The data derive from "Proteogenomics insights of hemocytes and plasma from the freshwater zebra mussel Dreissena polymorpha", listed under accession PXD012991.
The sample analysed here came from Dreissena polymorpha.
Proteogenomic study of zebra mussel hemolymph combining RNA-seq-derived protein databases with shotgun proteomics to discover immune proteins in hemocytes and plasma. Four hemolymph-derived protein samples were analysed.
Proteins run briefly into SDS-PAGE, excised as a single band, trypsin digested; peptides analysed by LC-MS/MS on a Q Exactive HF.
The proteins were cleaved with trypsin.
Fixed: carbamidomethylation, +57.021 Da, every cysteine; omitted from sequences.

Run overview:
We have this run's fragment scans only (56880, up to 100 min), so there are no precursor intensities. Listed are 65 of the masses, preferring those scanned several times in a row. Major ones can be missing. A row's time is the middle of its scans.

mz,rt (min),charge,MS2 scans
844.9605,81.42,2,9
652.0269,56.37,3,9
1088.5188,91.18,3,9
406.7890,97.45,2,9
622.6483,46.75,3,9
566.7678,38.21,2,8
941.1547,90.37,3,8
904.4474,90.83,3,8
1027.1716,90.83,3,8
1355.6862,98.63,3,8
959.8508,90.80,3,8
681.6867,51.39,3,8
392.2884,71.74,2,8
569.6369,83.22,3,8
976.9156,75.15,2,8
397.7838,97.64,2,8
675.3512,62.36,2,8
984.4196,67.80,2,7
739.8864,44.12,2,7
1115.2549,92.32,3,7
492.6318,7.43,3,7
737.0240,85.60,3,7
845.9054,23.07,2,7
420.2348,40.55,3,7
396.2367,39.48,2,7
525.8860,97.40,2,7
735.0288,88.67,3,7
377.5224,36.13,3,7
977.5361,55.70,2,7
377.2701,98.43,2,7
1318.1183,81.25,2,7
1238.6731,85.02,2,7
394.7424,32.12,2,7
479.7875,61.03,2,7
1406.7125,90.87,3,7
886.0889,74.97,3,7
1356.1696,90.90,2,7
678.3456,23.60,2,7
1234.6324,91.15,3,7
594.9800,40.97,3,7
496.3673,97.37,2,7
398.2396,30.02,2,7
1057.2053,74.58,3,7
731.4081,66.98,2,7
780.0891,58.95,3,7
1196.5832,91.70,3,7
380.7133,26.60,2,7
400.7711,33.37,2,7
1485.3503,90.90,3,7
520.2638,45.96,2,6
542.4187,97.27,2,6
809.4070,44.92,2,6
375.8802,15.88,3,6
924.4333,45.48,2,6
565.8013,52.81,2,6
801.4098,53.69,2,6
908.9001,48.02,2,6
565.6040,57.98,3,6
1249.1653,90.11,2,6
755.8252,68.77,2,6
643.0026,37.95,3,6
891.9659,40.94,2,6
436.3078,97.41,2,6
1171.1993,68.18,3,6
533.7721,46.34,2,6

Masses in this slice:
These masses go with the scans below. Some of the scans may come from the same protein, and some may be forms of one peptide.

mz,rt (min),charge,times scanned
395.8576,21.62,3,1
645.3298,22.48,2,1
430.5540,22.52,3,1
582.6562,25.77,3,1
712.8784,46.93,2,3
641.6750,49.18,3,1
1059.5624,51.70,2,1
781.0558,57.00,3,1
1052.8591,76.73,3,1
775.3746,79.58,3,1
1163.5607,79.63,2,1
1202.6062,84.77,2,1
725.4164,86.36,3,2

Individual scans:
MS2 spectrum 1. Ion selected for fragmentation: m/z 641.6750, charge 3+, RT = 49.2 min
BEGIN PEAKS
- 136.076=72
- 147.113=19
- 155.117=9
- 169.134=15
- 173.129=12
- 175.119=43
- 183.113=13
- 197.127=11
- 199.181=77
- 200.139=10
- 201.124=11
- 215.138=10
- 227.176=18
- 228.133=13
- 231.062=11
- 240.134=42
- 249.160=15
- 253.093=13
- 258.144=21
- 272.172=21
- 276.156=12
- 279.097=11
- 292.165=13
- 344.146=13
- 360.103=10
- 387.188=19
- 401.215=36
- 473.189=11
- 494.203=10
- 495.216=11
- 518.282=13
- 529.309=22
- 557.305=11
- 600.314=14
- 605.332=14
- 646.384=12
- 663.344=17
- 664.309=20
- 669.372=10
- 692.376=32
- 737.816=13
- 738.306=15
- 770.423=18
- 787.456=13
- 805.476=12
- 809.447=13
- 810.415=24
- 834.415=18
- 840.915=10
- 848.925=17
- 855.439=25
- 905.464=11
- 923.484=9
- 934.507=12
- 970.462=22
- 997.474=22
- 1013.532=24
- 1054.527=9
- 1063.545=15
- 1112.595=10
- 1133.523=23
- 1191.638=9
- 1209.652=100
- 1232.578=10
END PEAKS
Identified fragments: immonium Y 136.076, y1 147.113, a2 199.181, b2 227.176, y2-H2O 258.144, y2 276.156, LDD internal 344.146, DDE internal 360.103, y3-H2O 387.188, PVGF internal 401.215, LDDE internal 473.189, y4 518.282, y10^2 605.332, y5 646.384, y11^2 669.372, PVGFYK internal 692.376, y6 809.447, y14^2 848.925, y15^2 905.464, y8 1013.532, y9 1112.595, y10-H2O 1191.638, y10 1209.652
Candidates:
  ILDDEKPVGFYKIEEK	99%
Source protein: UV excision repair protein RAD23 (DPMN_084729, A0A9D4BJI7)

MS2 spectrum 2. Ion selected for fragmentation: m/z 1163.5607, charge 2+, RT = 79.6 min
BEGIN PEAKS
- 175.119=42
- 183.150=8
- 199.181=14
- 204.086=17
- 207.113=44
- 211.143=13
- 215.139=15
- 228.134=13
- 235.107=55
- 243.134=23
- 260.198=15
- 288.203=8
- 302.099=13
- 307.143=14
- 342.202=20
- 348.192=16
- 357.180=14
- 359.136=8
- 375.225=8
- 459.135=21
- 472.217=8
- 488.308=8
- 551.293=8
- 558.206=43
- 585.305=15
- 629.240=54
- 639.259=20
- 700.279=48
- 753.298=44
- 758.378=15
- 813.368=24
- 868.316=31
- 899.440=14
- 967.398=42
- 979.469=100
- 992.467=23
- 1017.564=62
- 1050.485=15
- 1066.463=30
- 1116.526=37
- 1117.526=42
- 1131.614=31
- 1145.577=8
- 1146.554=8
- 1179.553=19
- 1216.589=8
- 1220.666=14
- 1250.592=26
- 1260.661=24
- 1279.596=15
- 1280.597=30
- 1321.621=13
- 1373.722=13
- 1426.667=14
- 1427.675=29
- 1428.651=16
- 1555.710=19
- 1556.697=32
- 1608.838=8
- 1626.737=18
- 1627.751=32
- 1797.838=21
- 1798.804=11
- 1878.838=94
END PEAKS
Identified fragments: y1 175.119, a2 199.181, b3 342.202, y4 551.293, b5 585.305, y8 979.469, y9 1116.526, y9 13C 1117.526, y10 1279.596, y10 13C 1280.597, y11 1426.667, y11 13C 1427.675, y12 1555.710, y13 1626.737, y13 13C 1627.751
Candidates:
  LIDWGLAEFYHPAMEYNVR selected as M+2	99%
Source protein: non-specific serine/threonine protein kinase (DPMN_177961, A0A9D4EC00)

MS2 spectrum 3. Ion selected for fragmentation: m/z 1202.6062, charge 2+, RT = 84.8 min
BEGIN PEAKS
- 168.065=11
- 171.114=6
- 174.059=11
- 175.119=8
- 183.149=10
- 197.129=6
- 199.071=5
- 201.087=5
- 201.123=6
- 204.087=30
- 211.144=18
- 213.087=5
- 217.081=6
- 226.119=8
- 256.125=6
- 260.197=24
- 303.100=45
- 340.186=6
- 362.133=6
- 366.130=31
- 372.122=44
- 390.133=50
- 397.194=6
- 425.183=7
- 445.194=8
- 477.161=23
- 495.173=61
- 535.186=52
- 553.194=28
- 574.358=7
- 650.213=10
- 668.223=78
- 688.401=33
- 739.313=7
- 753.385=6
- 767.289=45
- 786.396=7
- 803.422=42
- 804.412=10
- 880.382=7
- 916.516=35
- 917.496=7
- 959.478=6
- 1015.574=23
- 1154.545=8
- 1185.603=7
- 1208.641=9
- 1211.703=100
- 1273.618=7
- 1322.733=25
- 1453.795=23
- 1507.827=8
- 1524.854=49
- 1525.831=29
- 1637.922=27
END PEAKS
Identified fragments: GI internal 171.114, b1 174.059, PV internal 197.129, ES-H2O internal 199.071, ES internal 217.081, QP internal 226.119, y2 260.197, b2 303.100, a3 362.133, SYD internal 366.130, b3-H2O 372.122, b3 390.133, ESYD internal 495.173, b4-H2O 535.186, b4 553.194, y6 574.358, b5-H2O 650.213, b5 668.223, y7 688.401, b6 767.289, y8-NH3 786.396, y8 803.422, b7 880.382, y9 916.516, y18-H2O^2 917.496, y10 1015.574, y12 1211.703, y13-NH3 1322.733, y14 1453.795, y15-NH3 1507.827, y15 1524.854, y16 1637.922
Candidates:
  [Acetyl]-MESYDVIANQPVVIDNGSGIIK	99%
Source protein: Uncharacterized protein (DPMN_165466, A0A9D4EWX0)

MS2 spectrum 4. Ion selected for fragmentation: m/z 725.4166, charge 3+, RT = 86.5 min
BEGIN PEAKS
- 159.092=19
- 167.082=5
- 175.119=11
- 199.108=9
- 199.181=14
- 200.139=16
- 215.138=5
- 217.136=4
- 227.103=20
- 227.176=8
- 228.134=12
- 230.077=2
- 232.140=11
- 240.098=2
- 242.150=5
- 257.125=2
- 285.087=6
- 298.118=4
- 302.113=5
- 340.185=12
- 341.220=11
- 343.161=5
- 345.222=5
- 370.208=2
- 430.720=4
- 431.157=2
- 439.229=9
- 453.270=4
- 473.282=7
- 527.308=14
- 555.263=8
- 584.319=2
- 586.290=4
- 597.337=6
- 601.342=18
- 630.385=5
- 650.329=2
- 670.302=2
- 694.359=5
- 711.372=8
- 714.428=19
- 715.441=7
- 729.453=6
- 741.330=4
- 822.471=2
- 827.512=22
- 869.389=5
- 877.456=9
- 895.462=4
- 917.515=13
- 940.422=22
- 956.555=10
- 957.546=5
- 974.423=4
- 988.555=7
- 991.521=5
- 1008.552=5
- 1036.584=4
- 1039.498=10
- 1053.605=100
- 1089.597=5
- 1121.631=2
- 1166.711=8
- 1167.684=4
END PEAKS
Identified fragments: y1 175.119, PE-CO internal 199.108, LL-CO internal 199.181, a2 200.139, PE internal 227.103, LL internal 227.176, b2 228.134, y2 232.140, LQ internal 242.150, QQ internal 257.125, LPE internal 340.185, b3 341.220, y3 345.222, LQQ internal 370.208, LLPE internal 453.270, y4 473.282, y9^2 527.308, y5-NH3 584.319, b5 597.337, y5 601.342, b6-NH3 694.359, b6 711.372, y6 714.428, y7 827.512, b8-H2O 877.456, b8 895.462, y16^2 917.515, y8 956.555, b9-NH3 991.521, b9 1008.552, y9-NH3 1036.584, y9 1053.605, b10 1121.631
Candidates:
  NLLQQNPSLLPELLQQIGR	99%
Source protein: UV excision repair protein RAD23 (DPMN_084729, A0A9D4BJI7)

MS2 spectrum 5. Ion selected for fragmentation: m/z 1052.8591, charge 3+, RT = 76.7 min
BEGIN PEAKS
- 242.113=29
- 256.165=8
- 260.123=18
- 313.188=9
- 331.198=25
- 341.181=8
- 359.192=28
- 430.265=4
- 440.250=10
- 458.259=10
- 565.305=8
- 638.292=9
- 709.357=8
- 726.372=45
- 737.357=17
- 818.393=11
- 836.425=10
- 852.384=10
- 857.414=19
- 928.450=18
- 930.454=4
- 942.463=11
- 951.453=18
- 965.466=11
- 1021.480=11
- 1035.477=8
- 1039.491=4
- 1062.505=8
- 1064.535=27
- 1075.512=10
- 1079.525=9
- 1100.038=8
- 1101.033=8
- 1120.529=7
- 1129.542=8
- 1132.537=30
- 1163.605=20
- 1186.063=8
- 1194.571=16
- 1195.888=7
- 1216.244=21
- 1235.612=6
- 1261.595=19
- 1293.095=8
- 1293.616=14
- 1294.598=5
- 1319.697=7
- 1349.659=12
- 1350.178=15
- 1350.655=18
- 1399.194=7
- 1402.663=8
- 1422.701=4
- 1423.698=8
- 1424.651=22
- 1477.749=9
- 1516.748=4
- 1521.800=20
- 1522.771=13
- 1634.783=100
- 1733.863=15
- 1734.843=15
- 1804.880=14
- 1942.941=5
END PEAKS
Identified fragments: b3-H2O 242.113, GVV internal 256.165, b3 260.123, a4 331.198, b4-H2O 341.181, b4 359.192, a5 430.265, b5-H2O 440.250, b5 458.259, y6-NH3 709.357, y6 726.372, y7 857.414, y8 928.450, y9 1075.512, y20^2 1100.038, y10 1132.537, y22^2 1186.063, y23^2 1235.612, y11 1261.595, y24^2 1293.095, y25^2 1349.659, y26^2 1399.194, b15 1422.701, b15 13C 1423.698, y12 1424.651, b16 1521.800, y14 1634.783, y15 1733.863, y16 1804.880
Candidates:
  TTGVVLDVGDGVTHAVPIYEGFAMPHSVMR selected as M+1	99%
Source protein: Uncharacterized protein (DPMN_165466, A0A9D4EWX0)

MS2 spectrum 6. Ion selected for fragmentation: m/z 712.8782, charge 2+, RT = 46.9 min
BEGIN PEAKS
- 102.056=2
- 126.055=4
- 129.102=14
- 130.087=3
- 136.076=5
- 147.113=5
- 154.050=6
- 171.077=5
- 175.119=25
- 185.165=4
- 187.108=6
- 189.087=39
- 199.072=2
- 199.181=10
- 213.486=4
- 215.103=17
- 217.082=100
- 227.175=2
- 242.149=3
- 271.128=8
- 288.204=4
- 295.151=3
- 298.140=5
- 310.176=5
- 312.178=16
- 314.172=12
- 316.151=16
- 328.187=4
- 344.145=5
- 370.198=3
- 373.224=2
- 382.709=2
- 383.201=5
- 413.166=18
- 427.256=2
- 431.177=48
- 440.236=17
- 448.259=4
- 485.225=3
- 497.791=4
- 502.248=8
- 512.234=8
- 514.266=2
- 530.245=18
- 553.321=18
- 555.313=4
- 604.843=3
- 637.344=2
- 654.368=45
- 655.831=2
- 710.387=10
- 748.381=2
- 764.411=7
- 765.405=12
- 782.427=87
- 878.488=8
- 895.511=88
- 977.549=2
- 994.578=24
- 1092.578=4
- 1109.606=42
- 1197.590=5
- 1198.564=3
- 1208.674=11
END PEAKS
Identified fragments: immonium E 102.056, y1-H2O 129.102, y1-NH3 130.087, immonium Y 136.076, y1 147.113, a2 199.181, b2 227.175, y2 310.176, y4 514.266, y11^2 655.831, y6 710.387
Candidates:
  ILDDEKPVGFYK selected as M+1	65%
  none of these	35%
Source protein: UV excision repair protein RAD23 (DPMN_084729, A0A9D4BJI7), if the peptide is right

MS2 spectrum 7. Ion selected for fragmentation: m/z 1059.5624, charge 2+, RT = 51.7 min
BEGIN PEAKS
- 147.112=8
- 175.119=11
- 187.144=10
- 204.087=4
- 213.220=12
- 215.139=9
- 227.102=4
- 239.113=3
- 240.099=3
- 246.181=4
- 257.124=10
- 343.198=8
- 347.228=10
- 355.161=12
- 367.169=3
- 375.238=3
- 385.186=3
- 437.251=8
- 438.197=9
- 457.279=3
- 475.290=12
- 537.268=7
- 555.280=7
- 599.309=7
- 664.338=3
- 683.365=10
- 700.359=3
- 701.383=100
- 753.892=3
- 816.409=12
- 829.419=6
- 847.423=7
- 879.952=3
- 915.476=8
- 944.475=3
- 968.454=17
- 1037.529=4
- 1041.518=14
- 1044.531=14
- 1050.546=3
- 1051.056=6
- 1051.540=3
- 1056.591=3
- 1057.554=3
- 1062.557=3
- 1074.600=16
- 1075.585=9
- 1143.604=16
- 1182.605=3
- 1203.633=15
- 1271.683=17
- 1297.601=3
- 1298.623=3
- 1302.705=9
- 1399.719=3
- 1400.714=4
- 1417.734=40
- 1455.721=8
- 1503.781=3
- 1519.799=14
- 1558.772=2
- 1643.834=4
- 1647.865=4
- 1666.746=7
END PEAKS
Identified fragments: y1 147.112, a2 187.144, b2 215.139, PE internal 227.102, y2 246.181, QQ internal 257.124, b3 343.198, y3 347.228, PEQ internal 355.161, FKV internal 375.238, QQQ internal 385.186, y4-H2O 457.279, y4 475.290, PEQTV internal 555.280, b5 599.309, y6-H2O 683.365, b6 700.359, y6 701.383, y7 816.409, b7-H2O 829.419, b7 847.423, y15-NH3^2 879.952, y8 915.476, y9 1044.531, precursor-H2O^2 1050.546, precursor-NH3^2 1051.056, b9-H2O 1056.591, b9-NH3 1057.554, b9 1074.600, y10 1143.604, b10 1203.633, y11 1271.683, b11 1302.705, b12-H2O 1399.719, b12-NH3 1400.714, b12 1417.734, y13 1519.799, b14 1643.834, y14 1647.865
Candidates:
  TLQQQTFKVEVDPEQTVK	99%
Source protein: UV excision repair protein RAD23 (DPMN_084729, A0A9D4BJI7)

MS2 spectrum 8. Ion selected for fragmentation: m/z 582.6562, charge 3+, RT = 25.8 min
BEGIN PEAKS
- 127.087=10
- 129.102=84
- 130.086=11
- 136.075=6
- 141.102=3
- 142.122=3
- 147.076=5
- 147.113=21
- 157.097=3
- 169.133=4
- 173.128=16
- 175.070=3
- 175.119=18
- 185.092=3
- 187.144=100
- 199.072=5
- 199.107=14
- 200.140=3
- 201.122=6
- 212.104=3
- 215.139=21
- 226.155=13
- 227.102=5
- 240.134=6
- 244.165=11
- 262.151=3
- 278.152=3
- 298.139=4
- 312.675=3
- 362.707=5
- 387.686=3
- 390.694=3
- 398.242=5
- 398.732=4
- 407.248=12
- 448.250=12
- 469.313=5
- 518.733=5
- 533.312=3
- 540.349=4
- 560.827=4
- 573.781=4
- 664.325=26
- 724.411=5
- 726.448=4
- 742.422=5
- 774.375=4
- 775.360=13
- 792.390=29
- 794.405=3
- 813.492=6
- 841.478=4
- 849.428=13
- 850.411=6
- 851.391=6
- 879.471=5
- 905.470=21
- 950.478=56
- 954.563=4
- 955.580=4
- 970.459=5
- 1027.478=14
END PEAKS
Identified fragments: y1 175.119, y2 262.151, b5-NH3^2 312.675, b6-H2O^2 362.707, y7-H2O^2 387.686, y4 448.250, b9-NH3^2 533.312, y6 664.325, b6-H2O 724.411, b6 742.422, y7-H2O 774.375, y7-NH3 775.360, y7 792.390, a7 813.492, b7 841.478, y8 905.470, b8 954.563
Candidates:
  KRVEQTVLQSESVSR	99%
Source protein: Rab-GAP TBC domain-containing protein (DPMN_147531, A0A9D4J3G2)

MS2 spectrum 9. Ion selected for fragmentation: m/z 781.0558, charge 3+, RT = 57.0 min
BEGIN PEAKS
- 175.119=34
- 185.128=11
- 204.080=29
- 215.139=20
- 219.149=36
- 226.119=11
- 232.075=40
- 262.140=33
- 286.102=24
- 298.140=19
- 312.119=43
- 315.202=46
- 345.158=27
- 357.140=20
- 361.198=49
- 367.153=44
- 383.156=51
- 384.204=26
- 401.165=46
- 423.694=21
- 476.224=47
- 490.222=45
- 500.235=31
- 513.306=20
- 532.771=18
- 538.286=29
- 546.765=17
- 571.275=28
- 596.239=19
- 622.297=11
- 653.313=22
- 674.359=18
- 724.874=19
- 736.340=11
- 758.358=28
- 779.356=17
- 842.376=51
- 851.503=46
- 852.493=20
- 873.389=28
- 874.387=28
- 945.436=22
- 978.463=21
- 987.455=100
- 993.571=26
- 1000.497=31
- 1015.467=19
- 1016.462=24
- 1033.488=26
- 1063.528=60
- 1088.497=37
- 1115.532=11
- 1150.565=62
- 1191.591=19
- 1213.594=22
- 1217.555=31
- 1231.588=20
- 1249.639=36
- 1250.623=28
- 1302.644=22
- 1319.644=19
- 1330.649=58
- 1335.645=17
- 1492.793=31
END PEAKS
Identified fragments: a2 219.149, y2 262.140, PEA internal 298.140, b3 384.204, b8^2 490.222, y4 538.286, b9^2 546.765, y5 653.313, b7 842.376, y9 1063.528, y10 1150.565, b10 1191.591, y11 1249.639
Candidates:
  FVHSENQHLVSPEALDYLDK	90%
Source protein: non-specific serine/threonine protein kinase (DPMN_177961, A0A9D4EC00)

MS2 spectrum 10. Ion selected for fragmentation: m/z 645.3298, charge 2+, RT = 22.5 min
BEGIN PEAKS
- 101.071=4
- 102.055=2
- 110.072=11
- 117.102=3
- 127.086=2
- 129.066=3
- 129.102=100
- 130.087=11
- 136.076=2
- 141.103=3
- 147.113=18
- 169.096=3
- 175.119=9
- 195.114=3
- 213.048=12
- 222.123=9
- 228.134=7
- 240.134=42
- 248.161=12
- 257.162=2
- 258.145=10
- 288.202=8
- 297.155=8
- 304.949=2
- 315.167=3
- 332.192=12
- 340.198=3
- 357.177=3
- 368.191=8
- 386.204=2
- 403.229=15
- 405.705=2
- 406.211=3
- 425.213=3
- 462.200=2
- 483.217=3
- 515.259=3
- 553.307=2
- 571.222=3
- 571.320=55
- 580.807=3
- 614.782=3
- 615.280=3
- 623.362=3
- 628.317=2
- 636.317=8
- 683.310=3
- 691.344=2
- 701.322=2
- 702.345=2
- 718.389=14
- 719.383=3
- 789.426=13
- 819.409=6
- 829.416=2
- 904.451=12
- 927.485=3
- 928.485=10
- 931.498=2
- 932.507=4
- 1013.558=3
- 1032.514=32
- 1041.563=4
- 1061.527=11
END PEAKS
Identified fragments: immonium Q 101.071, a1 102.055, GA internal 129.066, y1-H2O 129.102, y1-NH3 130.087, PA-CO internal 141.103, y1 147.113, PA internal 169.096, b2-H2O 240.134, y2-H2O 257.162, b2 258.145, b3-H2O 297.155, b3 315.167, y3 332.192, b4-H2O 368.191, b4 386.204, y4 403.229, PAAGQ internal 425.213, b5-H2O 483.217, y6 571.320, y12^2 580.807, precursor-H2O^2 636.317, b7-H2O 701.322, y7 718.389, y8 789.426, y9 904.451, y11 1032.514
Candidates:
  EKGADAFPAAGQK	99%
Source protein: UV excision repair protein RAD23 (DPMN_084729, A0A9D4BJI7)

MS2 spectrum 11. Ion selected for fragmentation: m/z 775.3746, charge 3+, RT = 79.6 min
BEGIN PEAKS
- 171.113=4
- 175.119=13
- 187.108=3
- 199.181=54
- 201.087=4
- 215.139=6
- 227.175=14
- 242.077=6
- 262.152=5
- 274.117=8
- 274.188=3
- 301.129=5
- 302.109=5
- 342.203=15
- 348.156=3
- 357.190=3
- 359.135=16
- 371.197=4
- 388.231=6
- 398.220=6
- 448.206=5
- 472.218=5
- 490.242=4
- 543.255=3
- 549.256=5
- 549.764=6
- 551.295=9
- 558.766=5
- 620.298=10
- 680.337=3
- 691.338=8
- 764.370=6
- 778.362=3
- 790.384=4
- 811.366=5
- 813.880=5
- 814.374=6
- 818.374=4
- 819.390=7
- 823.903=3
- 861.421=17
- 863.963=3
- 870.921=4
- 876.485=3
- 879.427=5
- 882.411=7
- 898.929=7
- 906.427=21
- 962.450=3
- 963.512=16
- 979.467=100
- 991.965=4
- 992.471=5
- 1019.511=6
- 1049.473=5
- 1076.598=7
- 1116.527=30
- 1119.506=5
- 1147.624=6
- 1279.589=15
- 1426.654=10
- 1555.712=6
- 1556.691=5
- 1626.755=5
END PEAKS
Identified fragments: GL internal 171.113, y1 175.119, a2 199.181, AE internal 201.087, b2 227.175, y2 274.188, YH internal 301.129, b3 342.203, AEF internal 348.156, WGL internal 357.190, DWG internal 359.135, y3 388.231, IDWG internal 472.218, y8^2 490.242, y9-H2O^2 549.764, y4 551.295, y9^2 558.766, y5 680.337, y12^2 778.362, y13^2 813.880, y7 882.411, y15^2 898.929, y8-NH3 962.450, y8 979.467, y16^2 991.965, y16^2 13C 992.471, y17^2 1049.473, y9 1116.527, y10 1279.589, y11 1426.654, y12 1555.712, y13 1626.755
Candidates:
  LIDWGLAEFYHPAMEYNVR	99%
Source protein: non-specific serine/threonine protein kinase (DPMN_177961, A0A9D4EC00)

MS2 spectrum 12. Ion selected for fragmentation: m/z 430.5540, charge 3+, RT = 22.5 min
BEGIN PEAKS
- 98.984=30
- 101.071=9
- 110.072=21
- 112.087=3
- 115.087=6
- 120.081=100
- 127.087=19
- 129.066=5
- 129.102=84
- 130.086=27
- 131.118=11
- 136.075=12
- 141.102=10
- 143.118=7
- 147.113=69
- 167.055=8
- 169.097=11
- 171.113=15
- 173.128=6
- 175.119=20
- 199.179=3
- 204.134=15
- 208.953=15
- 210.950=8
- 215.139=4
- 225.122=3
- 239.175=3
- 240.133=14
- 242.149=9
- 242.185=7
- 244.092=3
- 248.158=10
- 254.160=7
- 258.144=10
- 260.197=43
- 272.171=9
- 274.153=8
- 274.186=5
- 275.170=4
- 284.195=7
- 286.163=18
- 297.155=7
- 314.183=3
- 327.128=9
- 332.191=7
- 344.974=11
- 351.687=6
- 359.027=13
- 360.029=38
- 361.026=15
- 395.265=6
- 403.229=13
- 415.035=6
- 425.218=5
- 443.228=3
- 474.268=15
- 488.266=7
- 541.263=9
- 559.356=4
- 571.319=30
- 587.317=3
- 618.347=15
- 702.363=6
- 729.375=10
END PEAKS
Same neutral mass as scan 10, at another charge and at about the same time. The peaks in common include that scan's b2, y1, y3, y4 and y6.
Identified fragments: immonium Q 101.071, immonium F 120.081, y1-H2O 129.102, y1-NH3 130.086, y1 147.113, b2-H2O 240.133, GAD internal 244.092, b2 258.144, y2 275.170, y6^2 286.163, b3-H2O 297.155, y3-H2O 314.183, y3 332.191, y4 403.229, y5 474.268, y6 571.319
Candidates:
  EKGADAFPAAGQK	99%
Source protein: UV excision repair protein RAD23 (DPMN_084729, A0A9D4BJI7)

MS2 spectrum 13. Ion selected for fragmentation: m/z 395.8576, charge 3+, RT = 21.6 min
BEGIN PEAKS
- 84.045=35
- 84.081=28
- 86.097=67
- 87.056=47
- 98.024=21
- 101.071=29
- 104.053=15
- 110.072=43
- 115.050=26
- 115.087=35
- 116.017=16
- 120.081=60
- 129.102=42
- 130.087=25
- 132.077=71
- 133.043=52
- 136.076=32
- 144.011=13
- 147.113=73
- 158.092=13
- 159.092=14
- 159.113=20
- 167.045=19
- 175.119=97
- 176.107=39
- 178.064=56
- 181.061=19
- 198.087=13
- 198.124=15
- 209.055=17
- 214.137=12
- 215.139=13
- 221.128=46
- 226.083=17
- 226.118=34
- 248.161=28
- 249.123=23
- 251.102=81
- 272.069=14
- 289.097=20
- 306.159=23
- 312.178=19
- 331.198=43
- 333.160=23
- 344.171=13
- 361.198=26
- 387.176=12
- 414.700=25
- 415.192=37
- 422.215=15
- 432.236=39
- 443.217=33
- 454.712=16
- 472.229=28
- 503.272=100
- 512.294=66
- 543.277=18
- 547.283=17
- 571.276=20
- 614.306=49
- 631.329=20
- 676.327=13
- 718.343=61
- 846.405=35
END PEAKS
Identified fragments: immonium Q-NH3 84.045, a1 87.056, immonium Q 101.071, immonium M 104.053, immonium H 110.072, immonium F 120.081, y1-NH3 158.092, y1 175.119, b2-NH3 226.083, y2 306.159, y6-NH3^2 415.192, y3 443.217, y7^2 472.229, y4 571.276, y5 718.343, y6 846.405
Candidates:
  NQPQFQHMR	99%
Source protein: UV excision repair protein RAD23 (DPMN_084729, A0A9D4BJI7)

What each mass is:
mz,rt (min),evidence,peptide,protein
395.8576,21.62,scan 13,NQPQFQHMR,UV excision repair protein RAD23 (A0A9D4BJI7)
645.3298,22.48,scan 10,EKGADAFPAAGQK,UV excision repair protein RAD23 (A0A9D4BJI7)
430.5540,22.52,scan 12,EKGADAFPAAGQK,UV excision repair protein RAD23 (A0A9D4BJI7)
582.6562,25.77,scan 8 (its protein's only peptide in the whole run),KRVEQTVLQSESVSR,Rab-GAP TBC domain-containing protein (A0A9D4J3G2) (rests on one peptide)
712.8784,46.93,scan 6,ILDDEKPVGFYK selected as M+1 (uncertain),"UV excision repair protein RAD23 (A0A9D4BJI7), if the peptide is right"
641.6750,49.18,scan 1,ILDDEKPVGFYKIEEK,UV excision repair protein RAD23 (A0A9D4BJI7)
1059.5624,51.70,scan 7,TLQQQTFKVEVDPEQTVK,UV excision repair protein RAD23 (A0A9D4BJI7)
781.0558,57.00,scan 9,FVHSENQHLVSPEALDYLDK,non-specific serine/threonine protein kinase (A0A9D4EC00)
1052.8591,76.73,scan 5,TTGVVLDVGDGVTHAVPIYEGFAMPHSVMR selected as M+1,Uncharacterized protein (A0A9D4EWX0)
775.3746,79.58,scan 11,LIDWGLAEFYHPAMEYNVR,non-specific serine/threonine protein kinase (A0A9D4EC00)
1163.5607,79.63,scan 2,LIDWGLAEFYHPAMEYNVR selected as M+2,non-specific serine/threonine protein kinase (A0A9D4EC00)
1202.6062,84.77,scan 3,[Acetyl]-MESYDVIANQPVVIDNGSGIIK,Uncharacterized protein (A0A9D4EWX0)
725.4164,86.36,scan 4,NLLQQNPSLLPELLQQIGR,UV excision repair protein RAD23 (A0A9D4BJI7)

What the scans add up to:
- Scans 1, 4, 7, 10, 12 and 13: 5 peptides of UV excision repair protein RAD23 (DPMN_084729, A0A9D4BJI7). These scans cover residues 7-24, 33-45, 52-67 and 285-312 of its 404 residues. Scan 6 may belong here too.
- Scans 2, 9 and 11: 2 peptides of non-specific serine/threonine protein kinase (DPMN_177961, A0A9D4EC00). These scans cover residues 116-134 and 227-246 of its 302 residues.
- Scans 3 and 5: 2 peptides of Uncharacterized protein (DPMN_165466, A0A9D4EWX0). These scans cover residues 1-22 and 153-182 of its 376 residues.